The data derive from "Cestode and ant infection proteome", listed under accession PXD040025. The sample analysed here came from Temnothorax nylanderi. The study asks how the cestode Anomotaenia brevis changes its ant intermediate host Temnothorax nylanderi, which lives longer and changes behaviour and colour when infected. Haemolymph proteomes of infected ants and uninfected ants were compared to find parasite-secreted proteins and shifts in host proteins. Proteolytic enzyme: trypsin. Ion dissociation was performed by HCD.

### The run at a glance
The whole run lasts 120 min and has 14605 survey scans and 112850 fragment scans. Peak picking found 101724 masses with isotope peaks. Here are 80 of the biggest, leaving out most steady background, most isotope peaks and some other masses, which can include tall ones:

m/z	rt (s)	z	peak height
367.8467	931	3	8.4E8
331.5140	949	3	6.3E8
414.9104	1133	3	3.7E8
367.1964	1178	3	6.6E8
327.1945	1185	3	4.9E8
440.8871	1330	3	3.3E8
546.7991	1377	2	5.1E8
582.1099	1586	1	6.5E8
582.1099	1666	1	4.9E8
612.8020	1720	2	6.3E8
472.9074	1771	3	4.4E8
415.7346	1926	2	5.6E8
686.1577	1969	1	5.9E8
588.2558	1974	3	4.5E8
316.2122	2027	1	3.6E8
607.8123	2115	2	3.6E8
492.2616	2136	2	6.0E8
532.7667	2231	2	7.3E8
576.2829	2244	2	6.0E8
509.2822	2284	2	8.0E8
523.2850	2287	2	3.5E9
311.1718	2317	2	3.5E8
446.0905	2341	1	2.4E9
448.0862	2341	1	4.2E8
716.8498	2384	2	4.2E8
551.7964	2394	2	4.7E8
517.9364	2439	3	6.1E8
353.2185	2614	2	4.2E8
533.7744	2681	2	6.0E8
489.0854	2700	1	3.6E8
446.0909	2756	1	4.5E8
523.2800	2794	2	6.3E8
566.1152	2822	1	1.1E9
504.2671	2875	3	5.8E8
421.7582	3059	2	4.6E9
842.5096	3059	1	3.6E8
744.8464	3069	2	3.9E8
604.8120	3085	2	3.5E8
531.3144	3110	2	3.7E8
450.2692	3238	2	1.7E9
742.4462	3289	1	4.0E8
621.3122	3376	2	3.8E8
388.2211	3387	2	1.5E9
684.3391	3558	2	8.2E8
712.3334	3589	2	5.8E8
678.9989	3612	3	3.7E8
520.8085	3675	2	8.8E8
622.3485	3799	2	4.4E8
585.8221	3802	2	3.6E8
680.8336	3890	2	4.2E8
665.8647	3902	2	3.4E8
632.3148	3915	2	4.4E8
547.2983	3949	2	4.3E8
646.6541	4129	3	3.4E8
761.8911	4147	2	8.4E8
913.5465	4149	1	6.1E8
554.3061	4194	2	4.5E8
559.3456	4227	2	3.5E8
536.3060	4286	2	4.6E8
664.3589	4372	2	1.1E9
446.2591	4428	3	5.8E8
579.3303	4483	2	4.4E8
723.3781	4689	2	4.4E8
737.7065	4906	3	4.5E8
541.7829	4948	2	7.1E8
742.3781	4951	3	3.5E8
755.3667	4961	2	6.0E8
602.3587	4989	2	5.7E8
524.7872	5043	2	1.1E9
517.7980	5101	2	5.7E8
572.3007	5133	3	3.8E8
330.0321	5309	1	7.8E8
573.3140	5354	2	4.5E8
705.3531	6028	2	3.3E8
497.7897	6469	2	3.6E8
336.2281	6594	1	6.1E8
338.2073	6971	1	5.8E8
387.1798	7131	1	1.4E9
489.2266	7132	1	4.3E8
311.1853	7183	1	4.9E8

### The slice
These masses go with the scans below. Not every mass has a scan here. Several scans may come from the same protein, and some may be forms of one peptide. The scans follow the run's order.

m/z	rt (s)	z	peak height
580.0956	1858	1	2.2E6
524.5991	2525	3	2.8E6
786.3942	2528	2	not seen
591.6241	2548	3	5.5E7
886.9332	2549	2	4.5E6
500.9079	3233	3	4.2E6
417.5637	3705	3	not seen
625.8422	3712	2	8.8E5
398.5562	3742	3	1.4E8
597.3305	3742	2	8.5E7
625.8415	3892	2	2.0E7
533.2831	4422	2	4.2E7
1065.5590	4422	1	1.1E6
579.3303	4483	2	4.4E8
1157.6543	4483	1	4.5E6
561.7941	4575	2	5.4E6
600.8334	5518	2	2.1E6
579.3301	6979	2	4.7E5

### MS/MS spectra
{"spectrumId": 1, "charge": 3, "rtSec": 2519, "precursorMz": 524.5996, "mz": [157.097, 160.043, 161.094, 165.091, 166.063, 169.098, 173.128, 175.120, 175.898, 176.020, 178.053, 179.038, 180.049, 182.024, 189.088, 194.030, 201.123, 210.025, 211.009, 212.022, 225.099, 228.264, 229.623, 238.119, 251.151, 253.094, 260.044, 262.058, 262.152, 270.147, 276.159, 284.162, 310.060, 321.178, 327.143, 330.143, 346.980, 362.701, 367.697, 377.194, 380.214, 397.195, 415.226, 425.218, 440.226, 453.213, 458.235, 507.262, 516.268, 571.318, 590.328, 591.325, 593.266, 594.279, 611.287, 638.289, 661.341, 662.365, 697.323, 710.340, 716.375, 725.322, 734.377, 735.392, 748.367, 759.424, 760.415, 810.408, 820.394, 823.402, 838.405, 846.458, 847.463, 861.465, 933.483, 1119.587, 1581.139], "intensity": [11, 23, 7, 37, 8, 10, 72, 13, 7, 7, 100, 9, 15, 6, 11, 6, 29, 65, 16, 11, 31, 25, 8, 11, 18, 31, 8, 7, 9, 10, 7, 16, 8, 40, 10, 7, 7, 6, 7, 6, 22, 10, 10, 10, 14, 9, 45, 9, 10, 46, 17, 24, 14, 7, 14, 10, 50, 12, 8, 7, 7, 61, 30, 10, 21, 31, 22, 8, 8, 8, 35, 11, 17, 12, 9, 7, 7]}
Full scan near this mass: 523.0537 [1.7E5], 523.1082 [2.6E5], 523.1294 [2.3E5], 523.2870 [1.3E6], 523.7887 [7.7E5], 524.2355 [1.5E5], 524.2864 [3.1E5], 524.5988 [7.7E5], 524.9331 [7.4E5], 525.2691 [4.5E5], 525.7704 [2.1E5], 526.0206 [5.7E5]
Interpretation: SLDHSANLYLHSSK (very high)
Source protein: Apolipophorins (DBV15_00558, A0A4S2KSG0, Temnothorax longispinosus)
Annotated peaks: 161.094: y3++, 173.128: a2+, 201.123: b2+, 229.623: y4++, 321.178: y3+, 367.697: y6++, 415.226: y7-H2O++, 425.218: a4+, 440.226: y4-H2O+, 453.213: b4+, 458.235: y4+, 571.318: y5+, 593.266: b6-H2O+, 611.287: b6+, 697.323: a7+, 716.375: y6-H2O+, 725.322: b7+, 734.377: y6+, 810.408: a8+, 820.394: b8-H2O+, 838.405: b8+, 847.463: y7+, 1119.587: y10+

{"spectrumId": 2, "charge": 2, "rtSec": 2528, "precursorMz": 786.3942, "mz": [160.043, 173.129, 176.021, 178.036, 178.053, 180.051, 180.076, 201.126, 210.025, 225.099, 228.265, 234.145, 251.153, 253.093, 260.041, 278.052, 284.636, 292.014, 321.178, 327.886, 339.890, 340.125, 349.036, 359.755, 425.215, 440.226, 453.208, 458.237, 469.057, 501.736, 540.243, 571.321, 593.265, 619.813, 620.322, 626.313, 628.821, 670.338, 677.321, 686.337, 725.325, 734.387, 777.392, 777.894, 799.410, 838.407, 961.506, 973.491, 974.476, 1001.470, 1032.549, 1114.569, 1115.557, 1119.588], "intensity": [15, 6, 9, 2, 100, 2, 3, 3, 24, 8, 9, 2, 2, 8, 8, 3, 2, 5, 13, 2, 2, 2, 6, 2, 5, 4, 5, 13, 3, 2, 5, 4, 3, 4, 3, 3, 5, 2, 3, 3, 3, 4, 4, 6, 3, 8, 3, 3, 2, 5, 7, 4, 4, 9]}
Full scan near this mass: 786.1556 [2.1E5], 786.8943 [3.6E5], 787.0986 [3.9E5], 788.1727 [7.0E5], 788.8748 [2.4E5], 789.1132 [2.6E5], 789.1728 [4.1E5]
Same neutral mass as scan 1, at another charge and at about the same time. Recurring here: that scan's b4+, b7+, b8+, y3+, y4+, y5+, y6+ and y10+.
Interpretation: SLDHSANLYLHSSK (very high)
Source protein: Apolipophorins (DBV15_00558, A0A4S2KSG0, Temnothorax longispinosus)
Annotated peaks: 173.129: a2+, 201.126: b2+, 234.145: y2+, 321.178: y3+, 340.125: internal DHS, 425.215: a4+, 440.226: y4-H2O+, 453.208: b4+, 458.237: y4+, 540.243: b5+, 571.321: y5+, 593.265: b6-H2O+, 619.813: y11-H2O++, 626.313: b11++, 628.821: y11++, 686.337: y12++, 725.325: b7+, 734.387: y6+, 777.392: precursor-H2O++, 777.894: precursor-NH3++, 838.407: b8+, 961.506: y8+, 1001.470: b9+, 1032.549: y9+, 1114.569: b10+, 1119.588: y10+

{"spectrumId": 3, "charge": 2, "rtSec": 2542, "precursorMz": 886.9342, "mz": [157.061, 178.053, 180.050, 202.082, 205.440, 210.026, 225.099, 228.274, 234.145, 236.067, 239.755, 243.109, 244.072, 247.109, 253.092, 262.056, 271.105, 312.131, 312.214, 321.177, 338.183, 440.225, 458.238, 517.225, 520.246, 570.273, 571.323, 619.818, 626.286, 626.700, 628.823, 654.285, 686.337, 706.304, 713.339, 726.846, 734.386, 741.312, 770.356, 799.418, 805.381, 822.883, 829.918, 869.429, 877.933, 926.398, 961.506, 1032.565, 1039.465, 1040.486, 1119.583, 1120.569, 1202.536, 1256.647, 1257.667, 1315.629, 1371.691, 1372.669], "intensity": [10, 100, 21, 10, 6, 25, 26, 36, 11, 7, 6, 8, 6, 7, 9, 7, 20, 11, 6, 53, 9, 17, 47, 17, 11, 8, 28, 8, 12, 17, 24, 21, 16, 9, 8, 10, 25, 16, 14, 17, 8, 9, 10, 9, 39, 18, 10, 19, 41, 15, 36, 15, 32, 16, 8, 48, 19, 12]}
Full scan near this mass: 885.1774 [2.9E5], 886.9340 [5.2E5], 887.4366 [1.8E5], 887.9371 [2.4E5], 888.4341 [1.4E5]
Against scan 1, the neutral mass is about 201.08 Da heavier. Shared peaks include scan 1's y3+, y4+, y5+, y6+ and y10+. Moved by the same mass: scan 1's b4+ to 654.285 (b6+ here), b7+ to 926.398 (b9+ here), b8+ to 1039.465 (b10+ here).
Interpretation: (+57.02)-GSSLDHSANLYLHSSK (high)
Source protein: Apolipophorins (DBV15_00558, A0A4S2KSG0, Temnothorax longispinosus)
Annotated peaks: 202.082: b2+, 225.099: internal HS, 234.145: y2+, 253.092: internal DH, 271.105: b3-H2O+, 312.131: internal HSS, 321.177: y3+, 338.183: internal LHS, 440.225: y4-H2O+, 458.238: y4+, 517.225: b5+, 520.246: b10++, 571.323: y5+, 619.818: y11-H2O++, 626.286: a6+, 628.823: y11++, 654.285: b6+, 686.337: y12++, 726.846: b13++, 734.386: y6+, 741.312: b7+, 770.356: b14++, 805.381: b15-NH3++, 829.918: y15++, 877.933: precursor-H2O++, 926.398: b9+, 961.506: y8+, 1032.565: y9+, 1039.465: b10+, 1119.583: y10+, 1202.536: b11+, 1256.647: y11+, 1315.629: b12+, 1371.691: y12+

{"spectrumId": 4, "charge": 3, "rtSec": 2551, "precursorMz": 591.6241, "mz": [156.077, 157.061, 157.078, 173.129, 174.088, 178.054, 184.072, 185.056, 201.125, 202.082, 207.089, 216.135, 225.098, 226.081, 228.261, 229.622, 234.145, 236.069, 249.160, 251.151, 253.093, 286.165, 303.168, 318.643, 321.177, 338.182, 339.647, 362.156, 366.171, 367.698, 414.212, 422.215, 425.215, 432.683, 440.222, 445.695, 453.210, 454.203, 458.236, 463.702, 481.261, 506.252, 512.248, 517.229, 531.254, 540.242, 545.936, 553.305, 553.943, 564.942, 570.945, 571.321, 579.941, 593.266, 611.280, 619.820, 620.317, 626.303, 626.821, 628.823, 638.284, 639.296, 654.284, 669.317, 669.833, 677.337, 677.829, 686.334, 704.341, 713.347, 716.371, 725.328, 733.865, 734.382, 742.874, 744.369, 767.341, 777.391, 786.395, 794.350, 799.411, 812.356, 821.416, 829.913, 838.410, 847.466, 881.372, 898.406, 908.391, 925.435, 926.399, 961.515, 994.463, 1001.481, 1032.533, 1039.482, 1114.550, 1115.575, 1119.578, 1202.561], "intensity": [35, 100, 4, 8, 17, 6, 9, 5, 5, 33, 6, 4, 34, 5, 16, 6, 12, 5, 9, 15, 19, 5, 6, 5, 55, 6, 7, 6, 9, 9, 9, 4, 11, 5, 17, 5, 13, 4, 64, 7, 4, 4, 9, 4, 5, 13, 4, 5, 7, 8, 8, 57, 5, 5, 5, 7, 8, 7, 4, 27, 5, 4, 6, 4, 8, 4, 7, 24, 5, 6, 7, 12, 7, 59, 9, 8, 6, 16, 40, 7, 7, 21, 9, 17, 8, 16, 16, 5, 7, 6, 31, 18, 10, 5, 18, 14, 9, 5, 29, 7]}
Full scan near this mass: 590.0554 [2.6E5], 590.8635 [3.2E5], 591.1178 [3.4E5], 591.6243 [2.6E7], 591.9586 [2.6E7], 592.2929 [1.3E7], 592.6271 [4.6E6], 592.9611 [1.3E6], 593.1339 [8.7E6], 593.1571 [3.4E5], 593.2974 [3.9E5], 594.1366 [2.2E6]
The same neutral mass as scan 3, at another charge and at about the same time. Recurring here: that scan's y4+, y5+, y6+, y8+, y10+, y11++, y12++ and y15++.
Interpretation: (+57.02)-GSSLDHSANLYLHSSK (moderate)
Source protein: Apolipophorins (DBV15_00558, A0A4S2KSG0, Temnothorax longispinosus), if the peptide is right
Annotated peaks: 173.129: internal SL-CO, 174.088: a2+, 184.072: b2-H2O+, 201.125: internal SL, 202.082: b2+, 207.089: internal HS-H2O, 216.135: y2-H2O+, 225.098: internal HS, 229.622: y4++, 234.145: y2+, 251.151: internal LH, 253.093: internal DH, 286.165: y5++, 303.168: y3-H2O+, 318.643: b6-H2O++, 321.177: y3+, 338.182: internal LHS, 362.156: b7-H2O++, 367.698: y6++, 414.212: internal YLH, 425.215: internal LHSS, 440.222: y4-H2O+, 453.210: internal SLDH, 458.236: y4+, 463.702: b9++, 481.261: y8++, 517.229: b5+, 553.305: y5-H2O+, 571.321: y5+, 593.266: b11-NH3++, 619.820: y11-H2O++, 620.317: y11-NH3++, 628.823: y11++, 654.284: b6+, 677.337: y12-H2O++, 677.829: y12-NH3++, 686.334: y12++, 716.371: y6-H2O+, 733.865: y13-H2O++, 734.382: y6+, 742.874: y13++, 777.391: y14-H2O++, 786.395: y14++, 794.350: b8-H2O+, 812.356: b8+, 829.913: y15++, 847.466: y7+, 898.406: a9+, 908.391: b9-H2O+, 926.399: b9+, 961.515: y8+, 1039.482: b10+, 1119.578: y10+

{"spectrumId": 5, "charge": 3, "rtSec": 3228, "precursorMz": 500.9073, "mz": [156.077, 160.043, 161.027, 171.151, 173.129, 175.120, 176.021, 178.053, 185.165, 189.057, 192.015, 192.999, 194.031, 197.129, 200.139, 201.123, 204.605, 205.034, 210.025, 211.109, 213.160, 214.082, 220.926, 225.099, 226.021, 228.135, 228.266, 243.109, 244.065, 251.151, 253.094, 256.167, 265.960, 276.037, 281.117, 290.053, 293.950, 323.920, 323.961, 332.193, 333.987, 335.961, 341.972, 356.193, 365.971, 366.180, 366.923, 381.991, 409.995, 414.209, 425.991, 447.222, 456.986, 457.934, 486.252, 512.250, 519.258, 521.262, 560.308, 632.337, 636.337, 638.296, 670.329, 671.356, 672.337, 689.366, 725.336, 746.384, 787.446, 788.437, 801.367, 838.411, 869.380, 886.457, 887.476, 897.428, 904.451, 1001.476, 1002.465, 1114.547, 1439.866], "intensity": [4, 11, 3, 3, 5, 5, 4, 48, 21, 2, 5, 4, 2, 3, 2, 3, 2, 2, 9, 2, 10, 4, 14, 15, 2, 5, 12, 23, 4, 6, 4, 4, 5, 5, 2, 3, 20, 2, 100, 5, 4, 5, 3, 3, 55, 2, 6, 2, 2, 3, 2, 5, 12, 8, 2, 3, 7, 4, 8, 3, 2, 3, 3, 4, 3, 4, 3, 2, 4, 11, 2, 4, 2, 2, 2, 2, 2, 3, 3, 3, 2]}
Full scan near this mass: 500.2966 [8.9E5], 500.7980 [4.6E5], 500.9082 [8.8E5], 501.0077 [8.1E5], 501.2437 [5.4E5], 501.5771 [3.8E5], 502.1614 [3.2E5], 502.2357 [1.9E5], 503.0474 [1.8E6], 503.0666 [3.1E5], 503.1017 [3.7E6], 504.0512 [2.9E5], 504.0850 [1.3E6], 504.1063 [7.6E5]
Interpretation: GSSLDHSANLYLHS (high)
Source protein: Apolipophorins (DBV15_00558, A0A4S2KSG0, Temnothorax longispinosus)
Annotated peaks: 214.082: b3-H2O+, 225.099: y2-H2O+, 243.109: y2+, 356.193: y3+, 512.250: y9-H2O++, 519.258: y4+, 521.262: y9++, 632.337: y5+, 746.384: y6+, 869.380: b9+, 904.451: y8+

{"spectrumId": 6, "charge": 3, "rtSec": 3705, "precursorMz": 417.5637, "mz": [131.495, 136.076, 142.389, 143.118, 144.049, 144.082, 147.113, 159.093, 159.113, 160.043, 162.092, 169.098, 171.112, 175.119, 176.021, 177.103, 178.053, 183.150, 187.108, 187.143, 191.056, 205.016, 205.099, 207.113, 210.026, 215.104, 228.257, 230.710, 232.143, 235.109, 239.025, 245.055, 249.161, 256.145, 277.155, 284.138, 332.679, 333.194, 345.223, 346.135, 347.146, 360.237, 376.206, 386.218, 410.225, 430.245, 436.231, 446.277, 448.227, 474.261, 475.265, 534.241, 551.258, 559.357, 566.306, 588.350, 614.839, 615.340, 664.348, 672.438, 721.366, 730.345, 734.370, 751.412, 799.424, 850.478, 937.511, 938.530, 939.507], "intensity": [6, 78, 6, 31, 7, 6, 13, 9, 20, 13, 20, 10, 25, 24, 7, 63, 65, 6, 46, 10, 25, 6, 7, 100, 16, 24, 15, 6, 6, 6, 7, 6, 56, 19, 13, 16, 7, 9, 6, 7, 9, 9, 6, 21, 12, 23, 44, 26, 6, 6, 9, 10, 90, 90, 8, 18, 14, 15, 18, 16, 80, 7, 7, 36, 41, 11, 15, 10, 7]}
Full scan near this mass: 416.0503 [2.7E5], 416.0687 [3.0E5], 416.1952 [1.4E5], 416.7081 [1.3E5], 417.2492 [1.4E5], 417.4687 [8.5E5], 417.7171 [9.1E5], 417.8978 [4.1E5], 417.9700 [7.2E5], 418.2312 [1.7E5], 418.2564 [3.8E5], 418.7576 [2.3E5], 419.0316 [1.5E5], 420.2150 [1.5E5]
Interpretation: VDVSVYLD(+57.02)RK (very low); else VDVSVYLDRK(+57.02) (very low)
The fragments leave the site open.
Source protein: Apolipophorins (DBV15_00558, A0A4S2KSG0, Temnothorax longispinosus), if the peptide is right
Annotated peaks (first sequence): 136.076: immonium Y, 147.113: y1+, 187.108: a2+, 215.104: b2+, 376.206: y5++, 475.265: y3+, 588.350: y4+, 751.412: y5+, 850.478: y6+, 937.511: y7+

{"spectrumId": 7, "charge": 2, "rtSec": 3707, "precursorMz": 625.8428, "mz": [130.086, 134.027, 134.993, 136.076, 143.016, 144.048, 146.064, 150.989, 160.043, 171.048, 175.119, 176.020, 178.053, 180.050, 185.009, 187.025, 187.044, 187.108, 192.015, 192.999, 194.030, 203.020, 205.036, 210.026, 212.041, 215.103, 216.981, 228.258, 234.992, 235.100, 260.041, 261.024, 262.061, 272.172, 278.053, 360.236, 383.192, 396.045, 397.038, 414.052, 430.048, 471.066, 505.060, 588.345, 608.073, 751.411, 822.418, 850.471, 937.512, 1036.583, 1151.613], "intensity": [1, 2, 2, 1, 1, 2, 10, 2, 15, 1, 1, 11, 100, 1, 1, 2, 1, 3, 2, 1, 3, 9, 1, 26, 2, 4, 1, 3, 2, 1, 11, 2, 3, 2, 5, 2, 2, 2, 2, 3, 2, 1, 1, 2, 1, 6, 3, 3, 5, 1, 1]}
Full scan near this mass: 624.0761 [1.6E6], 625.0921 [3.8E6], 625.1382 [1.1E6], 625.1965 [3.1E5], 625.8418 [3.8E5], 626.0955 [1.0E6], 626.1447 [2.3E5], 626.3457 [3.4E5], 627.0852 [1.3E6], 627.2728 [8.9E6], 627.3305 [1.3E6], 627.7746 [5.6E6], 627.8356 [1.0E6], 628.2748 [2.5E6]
Interpretation: VDVSVYLDRK(+57.02) (very low); else VDVSVYLD(+57.02)RK (very low)
The fragments leave the site open.
Source protein: Apolipophorins (DBV15_00558, A0A4S2KSG0, Temnothorax longispinosus), if the peptide is right
Annotated peaks (first sequence): 136.076: immonium Y, 187.108: a2+, 215.103: b2+, 360.236: y2+, 383.192: b4-H2O+, 588.345: y4+, 751.411: y5+, 850.471: y6+, 937.512: y7+, 1036.583: y8+, 1151.613: y9+

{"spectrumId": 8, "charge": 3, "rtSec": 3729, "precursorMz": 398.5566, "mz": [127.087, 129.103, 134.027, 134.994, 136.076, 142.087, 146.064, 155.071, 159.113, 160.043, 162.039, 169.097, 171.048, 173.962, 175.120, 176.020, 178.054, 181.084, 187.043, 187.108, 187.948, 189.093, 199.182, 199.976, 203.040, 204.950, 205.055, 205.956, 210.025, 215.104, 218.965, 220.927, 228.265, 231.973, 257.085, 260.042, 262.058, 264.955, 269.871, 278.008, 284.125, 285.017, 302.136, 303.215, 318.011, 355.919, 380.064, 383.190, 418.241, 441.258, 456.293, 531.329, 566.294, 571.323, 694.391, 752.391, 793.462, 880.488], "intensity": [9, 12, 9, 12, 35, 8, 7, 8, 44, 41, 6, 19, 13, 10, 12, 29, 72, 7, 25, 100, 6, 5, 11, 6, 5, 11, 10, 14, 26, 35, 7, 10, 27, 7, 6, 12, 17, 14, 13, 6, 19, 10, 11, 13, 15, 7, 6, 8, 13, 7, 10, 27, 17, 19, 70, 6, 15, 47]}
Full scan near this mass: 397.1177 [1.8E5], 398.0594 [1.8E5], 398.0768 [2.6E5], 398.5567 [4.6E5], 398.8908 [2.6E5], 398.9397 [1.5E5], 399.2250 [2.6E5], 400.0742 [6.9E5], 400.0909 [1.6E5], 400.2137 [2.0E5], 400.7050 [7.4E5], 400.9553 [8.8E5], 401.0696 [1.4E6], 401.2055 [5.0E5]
Interpretation: VDVSVYLDRK (very high)
Source protein: Apolipophorins (DBV15_00558, A0A4S2KSG0, Temnothorax longispinosus)
Annotated peaks: 129.103: y1-H2O+, 136.076: immonium Y, 187.108: a2+, 215.104: b2+, 284.125: internal DVS-H2O, 302.136: internal DVS, 303.215: y2+, 383.190: b4-H2O+, 418.241: y3+, 531.329: y4+, 694.391: y5+, 793.462: y6+, 880.488: y7+

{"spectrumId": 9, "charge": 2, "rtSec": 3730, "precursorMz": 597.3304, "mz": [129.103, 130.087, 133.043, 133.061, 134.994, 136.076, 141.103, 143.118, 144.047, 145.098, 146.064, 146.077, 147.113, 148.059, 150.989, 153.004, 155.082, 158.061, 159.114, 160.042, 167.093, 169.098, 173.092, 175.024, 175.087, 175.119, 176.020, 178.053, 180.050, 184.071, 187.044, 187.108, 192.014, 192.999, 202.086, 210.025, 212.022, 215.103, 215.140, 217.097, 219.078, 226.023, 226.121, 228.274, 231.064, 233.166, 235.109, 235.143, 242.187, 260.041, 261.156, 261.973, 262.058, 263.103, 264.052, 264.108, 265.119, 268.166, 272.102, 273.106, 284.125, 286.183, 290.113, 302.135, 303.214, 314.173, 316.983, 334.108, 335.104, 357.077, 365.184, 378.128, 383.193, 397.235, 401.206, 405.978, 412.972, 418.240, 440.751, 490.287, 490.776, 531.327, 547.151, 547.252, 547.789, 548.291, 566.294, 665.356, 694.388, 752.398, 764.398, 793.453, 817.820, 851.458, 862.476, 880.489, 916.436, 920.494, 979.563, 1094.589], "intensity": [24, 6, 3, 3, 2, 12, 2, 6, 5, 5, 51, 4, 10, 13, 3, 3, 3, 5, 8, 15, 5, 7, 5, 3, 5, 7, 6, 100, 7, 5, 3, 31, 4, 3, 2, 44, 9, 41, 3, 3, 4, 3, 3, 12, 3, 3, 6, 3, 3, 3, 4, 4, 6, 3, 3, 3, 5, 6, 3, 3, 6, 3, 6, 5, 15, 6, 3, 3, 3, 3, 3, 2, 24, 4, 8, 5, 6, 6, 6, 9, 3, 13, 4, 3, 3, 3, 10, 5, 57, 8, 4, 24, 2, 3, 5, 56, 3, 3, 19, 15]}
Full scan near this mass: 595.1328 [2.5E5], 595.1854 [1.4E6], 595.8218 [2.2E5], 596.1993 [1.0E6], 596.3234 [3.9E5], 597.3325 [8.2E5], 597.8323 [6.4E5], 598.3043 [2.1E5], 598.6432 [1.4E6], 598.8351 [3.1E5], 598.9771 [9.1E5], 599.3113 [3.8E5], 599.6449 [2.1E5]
The same neutral mass as scan 8, in a different charge state and at about the same time. Recurring here: scan 8's b2+, y2+, y3+, y4+, y5+, y6+ and y7+.
Interpretation: VDVSVYLDRK (very high)
Source protein: Apolipophorins (DBV15_00558, A0A4S2KSG0, Temnothorax longispinosus)
Annotated peaks: 129.103: y1-H2O+, 130.087: y1-NH3+, 136.076: immonium Y, 147.113: y1+, 187.108: a2+, 215.103: b2+, 284.125: internal DVS-H2O, 286.183: y2-NH3+, 302.135: internal DVS, 303.214: y2+, 314.173: b3+, 383.193: b4-H2O+, 397.235: y6++, 401.206: b4+, 418.240: y3+, 440.751: y7++, 490.287: y8++, 531.327: y4+, 547.789: y9++, 548.291: y9++ isotope, 694.388: y5+, 793.453: y6+, 862.476: y7-H2O+, 880.489: y7+, 979.563: y8+, 1094.589: y9+

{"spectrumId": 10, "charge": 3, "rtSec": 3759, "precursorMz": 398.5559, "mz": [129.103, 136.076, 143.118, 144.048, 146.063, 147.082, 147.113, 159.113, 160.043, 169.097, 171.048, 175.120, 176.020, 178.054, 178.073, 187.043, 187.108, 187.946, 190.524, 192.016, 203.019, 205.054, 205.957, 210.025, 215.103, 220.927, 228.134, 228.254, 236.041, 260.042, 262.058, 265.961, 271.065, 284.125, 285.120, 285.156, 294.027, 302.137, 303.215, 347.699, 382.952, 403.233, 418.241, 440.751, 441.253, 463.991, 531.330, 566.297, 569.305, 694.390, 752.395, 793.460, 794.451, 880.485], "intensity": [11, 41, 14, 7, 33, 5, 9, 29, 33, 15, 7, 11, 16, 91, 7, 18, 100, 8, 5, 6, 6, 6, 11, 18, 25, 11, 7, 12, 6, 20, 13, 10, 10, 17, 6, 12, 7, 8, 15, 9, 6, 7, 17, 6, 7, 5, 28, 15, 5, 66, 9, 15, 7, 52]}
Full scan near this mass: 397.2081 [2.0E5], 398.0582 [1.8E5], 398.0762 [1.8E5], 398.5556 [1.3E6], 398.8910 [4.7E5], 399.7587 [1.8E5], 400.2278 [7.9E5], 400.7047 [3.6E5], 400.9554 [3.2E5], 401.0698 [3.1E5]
Same neutral mass as scan 9, at another charge and at about the same time. Recurring here: that scan's y1+, y2+, y3+, y4+, y5+, y6+, y7+ and y7++.
Interpretation: VDVSVYLDRK (very high)
Source protein: Apolipophorins (DBV15_00558, A0A4S2KSG0, Temnothorax longispinosus)
Annotated peaks: 129.103: y1-H2O+, 136.076: immonium Y, 147.113: y1+, 187.108: a2+, 215.103: b2+, 284.125: internal DVS-H2O, 302.137: internal DVS, 303.215: y2+, 347.699: y5++, 418.241: y3+, 440.751: y7++, 531.330: y4+, 694.390: y5+, 793.460: y6+, 880.485: y7+

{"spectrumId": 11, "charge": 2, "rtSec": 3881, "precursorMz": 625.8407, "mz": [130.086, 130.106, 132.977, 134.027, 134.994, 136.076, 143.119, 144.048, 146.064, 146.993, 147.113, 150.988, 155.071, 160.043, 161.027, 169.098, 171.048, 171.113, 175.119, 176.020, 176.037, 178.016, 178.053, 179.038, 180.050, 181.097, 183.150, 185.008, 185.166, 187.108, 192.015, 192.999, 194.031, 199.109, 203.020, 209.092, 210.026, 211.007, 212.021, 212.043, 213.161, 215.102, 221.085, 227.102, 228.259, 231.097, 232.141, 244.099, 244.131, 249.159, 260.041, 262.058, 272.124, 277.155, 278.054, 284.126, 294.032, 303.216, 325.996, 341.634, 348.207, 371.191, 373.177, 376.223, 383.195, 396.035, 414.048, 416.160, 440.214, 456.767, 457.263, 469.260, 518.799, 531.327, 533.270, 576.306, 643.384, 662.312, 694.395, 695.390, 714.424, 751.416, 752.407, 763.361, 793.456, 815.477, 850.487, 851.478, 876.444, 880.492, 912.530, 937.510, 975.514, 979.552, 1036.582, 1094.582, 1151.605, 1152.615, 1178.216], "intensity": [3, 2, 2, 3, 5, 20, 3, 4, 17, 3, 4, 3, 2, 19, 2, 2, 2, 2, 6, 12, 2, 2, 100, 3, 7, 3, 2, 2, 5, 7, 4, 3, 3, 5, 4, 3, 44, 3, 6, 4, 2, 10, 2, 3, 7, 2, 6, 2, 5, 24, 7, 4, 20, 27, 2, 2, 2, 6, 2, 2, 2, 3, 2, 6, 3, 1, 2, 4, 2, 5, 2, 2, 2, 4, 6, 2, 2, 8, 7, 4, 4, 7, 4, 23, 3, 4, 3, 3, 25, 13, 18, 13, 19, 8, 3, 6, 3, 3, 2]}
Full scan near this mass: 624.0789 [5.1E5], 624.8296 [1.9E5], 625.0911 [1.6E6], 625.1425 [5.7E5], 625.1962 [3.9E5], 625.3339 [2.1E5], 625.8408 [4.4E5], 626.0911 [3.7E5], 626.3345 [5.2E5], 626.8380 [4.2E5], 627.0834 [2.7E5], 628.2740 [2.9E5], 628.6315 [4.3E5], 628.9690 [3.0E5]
Interpretation: VD(+57.02)VSVYLDRK (very low); else (+57.02)-VDVSVYLDRK (very low)
The fragments leave the site open.
Source protein: Apolipophorins (DBV15_00558, A0A4S2KSG0, Temnothorax longispinosus), if the peptide is right
Annotated peaks (first sequence): 130.086: y1-NH3+, 136.076: immonium Y, 147.113: y1+, 244.131: a2+, 272.124: b2+, 303.216: y2+, 371.191: b3+, 440.214: b4-H2O+, 531.327: y4+, 576.306: y9++, 694.395: y5+, 793.456: y6+, 880.492: y7+, 979.552: y8+, 1151.605: y9+, 1152.615: y9+ isotope

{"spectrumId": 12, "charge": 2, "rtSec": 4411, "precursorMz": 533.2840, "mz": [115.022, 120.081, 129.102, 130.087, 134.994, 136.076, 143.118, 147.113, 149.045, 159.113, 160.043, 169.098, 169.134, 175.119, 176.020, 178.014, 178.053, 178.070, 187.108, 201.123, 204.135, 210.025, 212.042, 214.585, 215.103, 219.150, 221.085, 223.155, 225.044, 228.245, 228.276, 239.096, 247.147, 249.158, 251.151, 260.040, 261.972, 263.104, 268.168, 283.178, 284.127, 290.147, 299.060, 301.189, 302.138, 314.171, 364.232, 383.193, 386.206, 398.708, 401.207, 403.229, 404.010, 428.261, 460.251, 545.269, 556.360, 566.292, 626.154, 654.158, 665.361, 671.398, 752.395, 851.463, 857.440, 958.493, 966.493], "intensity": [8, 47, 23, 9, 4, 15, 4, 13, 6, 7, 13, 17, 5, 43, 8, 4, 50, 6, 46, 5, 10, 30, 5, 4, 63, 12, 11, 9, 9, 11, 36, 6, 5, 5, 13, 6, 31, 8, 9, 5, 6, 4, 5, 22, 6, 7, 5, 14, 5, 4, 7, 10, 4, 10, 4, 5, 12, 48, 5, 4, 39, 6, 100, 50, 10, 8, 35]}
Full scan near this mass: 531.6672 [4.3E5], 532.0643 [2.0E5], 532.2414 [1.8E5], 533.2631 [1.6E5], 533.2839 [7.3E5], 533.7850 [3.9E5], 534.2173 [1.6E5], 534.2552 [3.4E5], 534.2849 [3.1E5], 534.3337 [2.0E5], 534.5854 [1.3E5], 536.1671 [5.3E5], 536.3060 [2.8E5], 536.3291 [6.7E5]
Compared with scan 10, this peptide measures about 128.09 Da lighter. Recurring here: scan 10's b2+. Moved by the same mass: scan 10's y2+ to 175.119 (y1+ here), y3+ to 290.147 (y2+ here), y4+ to 403.229 (y3+ here), y5+ to 566.292 (y4+ here), y6+ to 665.361 (y5+ here).
Interpretation: VDVSVYLDR (very high)
Source protein: Apolipophorins (DBV15_00558, A0A4S2KSG0, Temnothorax longispinosus)
Annotated peaks: 136.076: immonium Y, 175.119: y1+, 187.108: a2+, 215.103: b2+, 290.147: y2+, 314.171: b3+, 383.193: b4-H2O+, 386.206: y3-NH3+, 401.207: b4+, 403.229: y3+, 566.292: y4+, 665.361: y5+, 752.395: y6+, 851.463: y7+, 966.493: y8+

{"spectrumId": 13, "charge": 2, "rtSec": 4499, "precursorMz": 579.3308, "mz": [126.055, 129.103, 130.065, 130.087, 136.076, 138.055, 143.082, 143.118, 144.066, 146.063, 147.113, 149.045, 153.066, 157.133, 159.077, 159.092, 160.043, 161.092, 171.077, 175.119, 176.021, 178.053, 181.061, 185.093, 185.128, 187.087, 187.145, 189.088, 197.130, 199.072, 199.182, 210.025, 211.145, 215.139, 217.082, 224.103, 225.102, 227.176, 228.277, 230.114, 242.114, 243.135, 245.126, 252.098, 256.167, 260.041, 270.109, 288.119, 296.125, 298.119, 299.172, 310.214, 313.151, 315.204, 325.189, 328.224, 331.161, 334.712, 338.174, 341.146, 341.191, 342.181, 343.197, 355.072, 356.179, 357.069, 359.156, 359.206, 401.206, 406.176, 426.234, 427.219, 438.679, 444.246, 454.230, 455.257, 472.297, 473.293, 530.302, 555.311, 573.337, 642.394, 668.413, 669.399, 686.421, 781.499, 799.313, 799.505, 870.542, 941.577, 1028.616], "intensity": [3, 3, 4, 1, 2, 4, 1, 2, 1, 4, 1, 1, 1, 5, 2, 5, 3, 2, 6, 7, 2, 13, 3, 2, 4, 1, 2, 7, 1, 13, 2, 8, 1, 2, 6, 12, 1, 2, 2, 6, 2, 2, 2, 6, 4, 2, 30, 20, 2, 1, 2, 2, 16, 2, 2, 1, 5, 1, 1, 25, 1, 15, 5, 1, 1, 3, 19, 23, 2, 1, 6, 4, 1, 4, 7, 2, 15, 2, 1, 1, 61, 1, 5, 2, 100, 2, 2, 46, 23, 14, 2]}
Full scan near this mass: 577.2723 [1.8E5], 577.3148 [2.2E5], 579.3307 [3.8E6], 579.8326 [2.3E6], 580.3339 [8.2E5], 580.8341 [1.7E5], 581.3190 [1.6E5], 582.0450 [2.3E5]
Interpretation: ESAAILTLPSR (very high)
Source protein: Apolipophorins (DBV15_00558, A0A4S2KSG0, Temnothorax longispinosus)
Annotated peaks: 143.082: internal AA, 157.133: internal AI-CO, 159.077: internal SA, 175.119: y1+, 185.093: internal PS, 185.128: internal AI, 187.145: internal LT-CO, 189.088: a2+, 197.130: internal LT-H2O, 199.072: b2-H2O+, 199.182: internal IL-CO, 211.145: internal LP, 215.139: internal LT, 217.082: b2+, 227.176: internal IL, 230.114: internal SAA, 245.126: y2-NH3+, 256.167: internal AAI, 270.109: b3-H2O+, 288.119: b3+, 310.214: internal ILT-H2O, 328.224: internal ILT, 331.161: a4+, 334.712: y6-H2O++, 341.146: b4-H2O+, 341.191: y3-H2O+, 342.181: y3-NH3+, 343.197: internal SAAI, 359.156: b4+, 359.206: y3+, 454.230: b5-H2O+, 573.337: y5+, 668.413: y6-H2O+, 669.399: y6-NH3+, 686.421: y6+, 781.499: y7-H2O+, 799.505: y7+, 870.542: y8+, 941.577: y9+, 1028.616: y10+

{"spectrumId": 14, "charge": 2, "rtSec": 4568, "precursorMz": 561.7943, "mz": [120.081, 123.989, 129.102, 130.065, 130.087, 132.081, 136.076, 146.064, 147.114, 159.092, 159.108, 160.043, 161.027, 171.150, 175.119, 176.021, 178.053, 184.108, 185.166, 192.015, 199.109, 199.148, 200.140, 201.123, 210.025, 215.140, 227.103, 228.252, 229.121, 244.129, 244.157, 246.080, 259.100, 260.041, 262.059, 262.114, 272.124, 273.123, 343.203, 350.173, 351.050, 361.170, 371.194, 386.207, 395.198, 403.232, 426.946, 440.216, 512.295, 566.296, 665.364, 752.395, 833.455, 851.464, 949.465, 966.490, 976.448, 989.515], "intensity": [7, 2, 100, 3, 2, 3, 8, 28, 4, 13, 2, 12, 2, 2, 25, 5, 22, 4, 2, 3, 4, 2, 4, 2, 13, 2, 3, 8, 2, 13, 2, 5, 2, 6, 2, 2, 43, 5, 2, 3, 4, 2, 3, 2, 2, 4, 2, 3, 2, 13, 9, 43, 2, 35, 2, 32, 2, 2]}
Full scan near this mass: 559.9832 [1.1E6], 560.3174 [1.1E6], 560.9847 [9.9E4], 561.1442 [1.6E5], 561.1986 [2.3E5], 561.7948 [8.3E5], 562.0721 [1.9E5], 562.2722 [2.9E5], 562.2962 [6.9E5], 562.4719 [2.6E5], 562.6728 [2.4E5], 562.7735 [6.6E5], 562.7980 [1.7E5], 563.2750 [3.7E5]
Relative to scan 12, the neutral mass is about 57.02 Da heavier. Recurring here: that scan's y1+, y3+, y4+, y5+, y6+, y7+ and y8+. Moved by the same mass: that scan's b2+ to 272.124, b3+ to 371.194.
Interpretation: (+57.02)-VDVSVYLDR (high)
Source protein: Apolipophorins (DBV15_00558, A0A4S2KSG0, Temnothorax longispinosus)
Annotated peaks: 129.102: a1+, 136.076: immonium Y, 175.119: y1+, 201.123: internal LD-CO, 229.121: internal LD, 244.129: a2+, 272.124: b2+, 273.123: y2-NH3+, 343.203: a3+, 350.173: internal SVY, 371.194: b3+, 386.207: y3-NH3+, 403.232: y3+, 440.216: b4-H2O+, 566.296: y4+, 665.364: y5+, 752.395: y6+, 851.464: y7+, 949.465: y8-NH3+, 966.490: y8+

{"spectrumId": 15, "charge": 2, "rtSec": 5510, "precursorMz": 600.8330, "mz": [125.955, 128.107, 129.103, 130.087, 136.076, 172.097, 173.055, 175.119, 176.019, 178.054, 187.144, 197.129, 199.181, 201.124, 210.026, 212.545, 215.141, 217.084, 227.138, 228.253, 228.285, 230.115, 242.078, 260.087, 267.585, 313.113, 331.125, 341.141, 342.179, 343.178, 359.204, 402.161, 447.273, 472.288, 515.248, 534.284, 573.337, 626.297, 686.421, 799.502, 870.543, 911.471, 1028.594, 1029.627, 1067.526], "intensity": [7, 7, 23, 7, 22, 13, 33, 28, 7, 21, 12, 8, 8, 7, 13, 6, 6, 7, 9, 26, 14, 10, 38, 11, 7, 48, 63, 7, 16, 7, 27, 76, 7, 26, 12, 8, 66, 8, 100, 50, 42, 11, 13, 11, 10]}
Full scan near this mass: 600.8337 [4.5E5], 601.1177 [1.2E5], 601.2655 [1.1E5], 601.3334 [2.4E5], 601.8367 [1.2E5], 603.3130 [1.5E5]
Against scan 13, the neutral mass is about 43.00 Da heavier. Recurring here: that scan's y1+, y3+, y5+, y6+, y7+ and y8+. Moved by the same mass: scan 13's b2+ to 260.087, b3+ to 331.125, b4+ to 402.161.
Interpretation: (+43.01)-ESAAILTLPSR (high)
Source protein: Apolipophorins (DBV15_00558, A0A4S2KSG0, Temnothorax longispinosus)
Annotated peaks: 173.055: b1+, 175.119: y1+, 187.144: internal LT-CO, 197.129: internal LT-H2O, 215.141: internal LT, 230.115: internal SAA, 242.078: b2-H2O+, 260.087: b2+, 313.113: b3-H2O+, 331.125: b3+, 342.179: y3-NH3+, 359.204: y3+, 402.161: b4+, 472.288: y4+, 515.248: b5+, 573.337: y5+, 686.421: y6+, 799.502: y7+, 870.543: y8+

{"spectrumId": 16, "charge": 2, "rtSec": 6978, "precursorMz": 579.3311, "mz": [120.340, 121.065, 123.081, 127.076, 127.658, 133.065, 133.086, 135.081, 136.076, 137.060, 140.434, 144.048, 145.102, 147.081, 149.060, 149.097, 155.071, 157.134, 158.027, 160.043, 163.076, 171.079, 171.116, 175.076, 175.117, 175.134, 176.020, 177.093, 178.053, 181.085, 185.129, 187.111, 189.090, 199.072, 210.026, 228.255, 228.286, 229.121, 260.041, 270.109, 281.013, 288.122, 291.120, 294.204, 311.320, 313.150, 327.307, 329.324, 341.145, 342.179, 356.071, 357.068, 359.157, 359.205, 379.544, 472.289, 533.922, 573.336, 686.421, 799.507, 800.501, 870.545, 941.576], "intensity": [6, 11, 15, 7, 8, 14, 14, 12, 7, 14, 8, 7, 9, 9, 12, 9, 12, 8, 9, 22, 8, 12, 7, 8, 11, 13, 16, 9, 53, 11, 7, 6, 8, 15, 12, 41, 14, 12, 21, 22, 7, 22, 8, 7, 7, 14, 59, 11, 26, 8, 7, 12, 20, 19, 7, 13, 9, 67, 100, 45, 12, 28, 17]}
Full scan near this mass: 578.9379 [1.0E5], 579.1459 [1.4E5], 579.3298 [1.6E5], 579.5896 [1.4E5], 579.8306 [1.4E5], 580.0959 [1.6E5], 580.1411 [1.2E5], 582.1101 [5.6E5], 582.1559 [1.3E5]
Same precursor as scan 13, but 41 min later. Recurring here: scan 13's b4+, y1+, y3+, y5+, y6+, y7+, y8+ and y9+.
Interpretation: ESAAILTLPSR (very high)
Source protein: Apolipophorins (DBV15_00558, A0A4S2KSG0, Temnothorax longispinosus)
Annotated peaks: 157.134: internal AI-CO, 175.117: y1+, 185.129: internal AI, 189.090: a2+, 199.072: b2-H2O+, 270.109: b3-H2O+, 288.122: b3+, 341.145: b4-H2O+, 342.179: y3-NH3+, 359.157: b4+, 359.205: y3+, 472.289: y4+, 573.336: y5+, 686.421: y6+, 799.507: y7+, 870.545: y8+, 941.576: y9+

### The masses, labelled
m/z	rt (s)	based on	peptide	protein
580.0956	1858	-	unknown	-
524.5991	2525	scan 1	SLDHSANLYLHSSK	Apolipophorins (A0A4S2KSG0)
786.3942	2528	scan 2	SLDHSANLYLHSSK	Apolipophorins (A0A4S2KSG0)
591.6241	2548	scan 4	(+57.02)-GSSLDHSANLYLHSSK (uncertain)	Apolipophorins (A0A4S2KSG0), if the peptide is right
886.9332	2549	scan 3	(+57.02)-GSSLDHSANLYLHSSK	Apolipophorins (A0A4S2KSG0)
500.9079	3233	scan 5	GSSLDHSANLYLHS	Apolipophorins (A0A4S2KSG0)
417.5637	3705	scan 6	VDVSVYLD(+57.02)RK (only a guess)	Apolipophorins (A0A4S2KSG0), if the peptide is right
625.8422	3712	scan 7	VDVSVYLDRK(+57.02) (only a guess)	Apolipophorins (A0A4S2KSG0), if the peptide is right
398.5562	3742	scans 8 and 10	VDVSVYLDRK	Apolipophorins (A0A4S2KSG0)
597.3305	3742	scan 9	VDVSVYLDRK	Apolipophorins (A0A4S2KSG0)
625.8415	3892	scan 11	VD(+57.02)VSVYLDRK (only a guess)	Apolipophorins (A0A4S2KSG0), if the peptide is right
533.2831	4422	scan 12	VDVSVYLDR	Apolipophorins (A0A4S2KSG0)
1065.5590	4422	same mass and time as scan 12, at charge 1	VDVSVYLDR	Apolipophorins (A0A4S2KSG0)
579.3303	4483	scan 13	ESAAILTLPSR	Apolipophorins (A0A4S2KSG0)
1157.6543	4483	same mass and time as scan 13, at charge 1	ESAAILTLPSR	Apolipophorins (A0A4S2KSG0)
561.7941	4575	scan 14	(+57.02)-VDVSVYLDR	Apolipophorins (A0A4S2KSG0)
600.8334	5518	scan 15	(+43.01)-ESAAILTLPSR	Apolipophorins (A0A4S2KSG0)
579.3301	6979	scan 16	ESAAILTLPSR	Apolipophorins (A0A4S2KSG0)

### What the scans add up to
- Scans 1, 2, 3, 5, 8, 9, 10, 12, 13, 14, 15 and 16: 6 peptides of Apolipophorins (DBV15_00558, A0A4S2KSG0, Temnothorax longispinosus). These scans cover residues 2170-2185, 2200-2210 and 2231-2240 of its 3437 residues. Scans 4, 6, 7 and 11 may belong here too.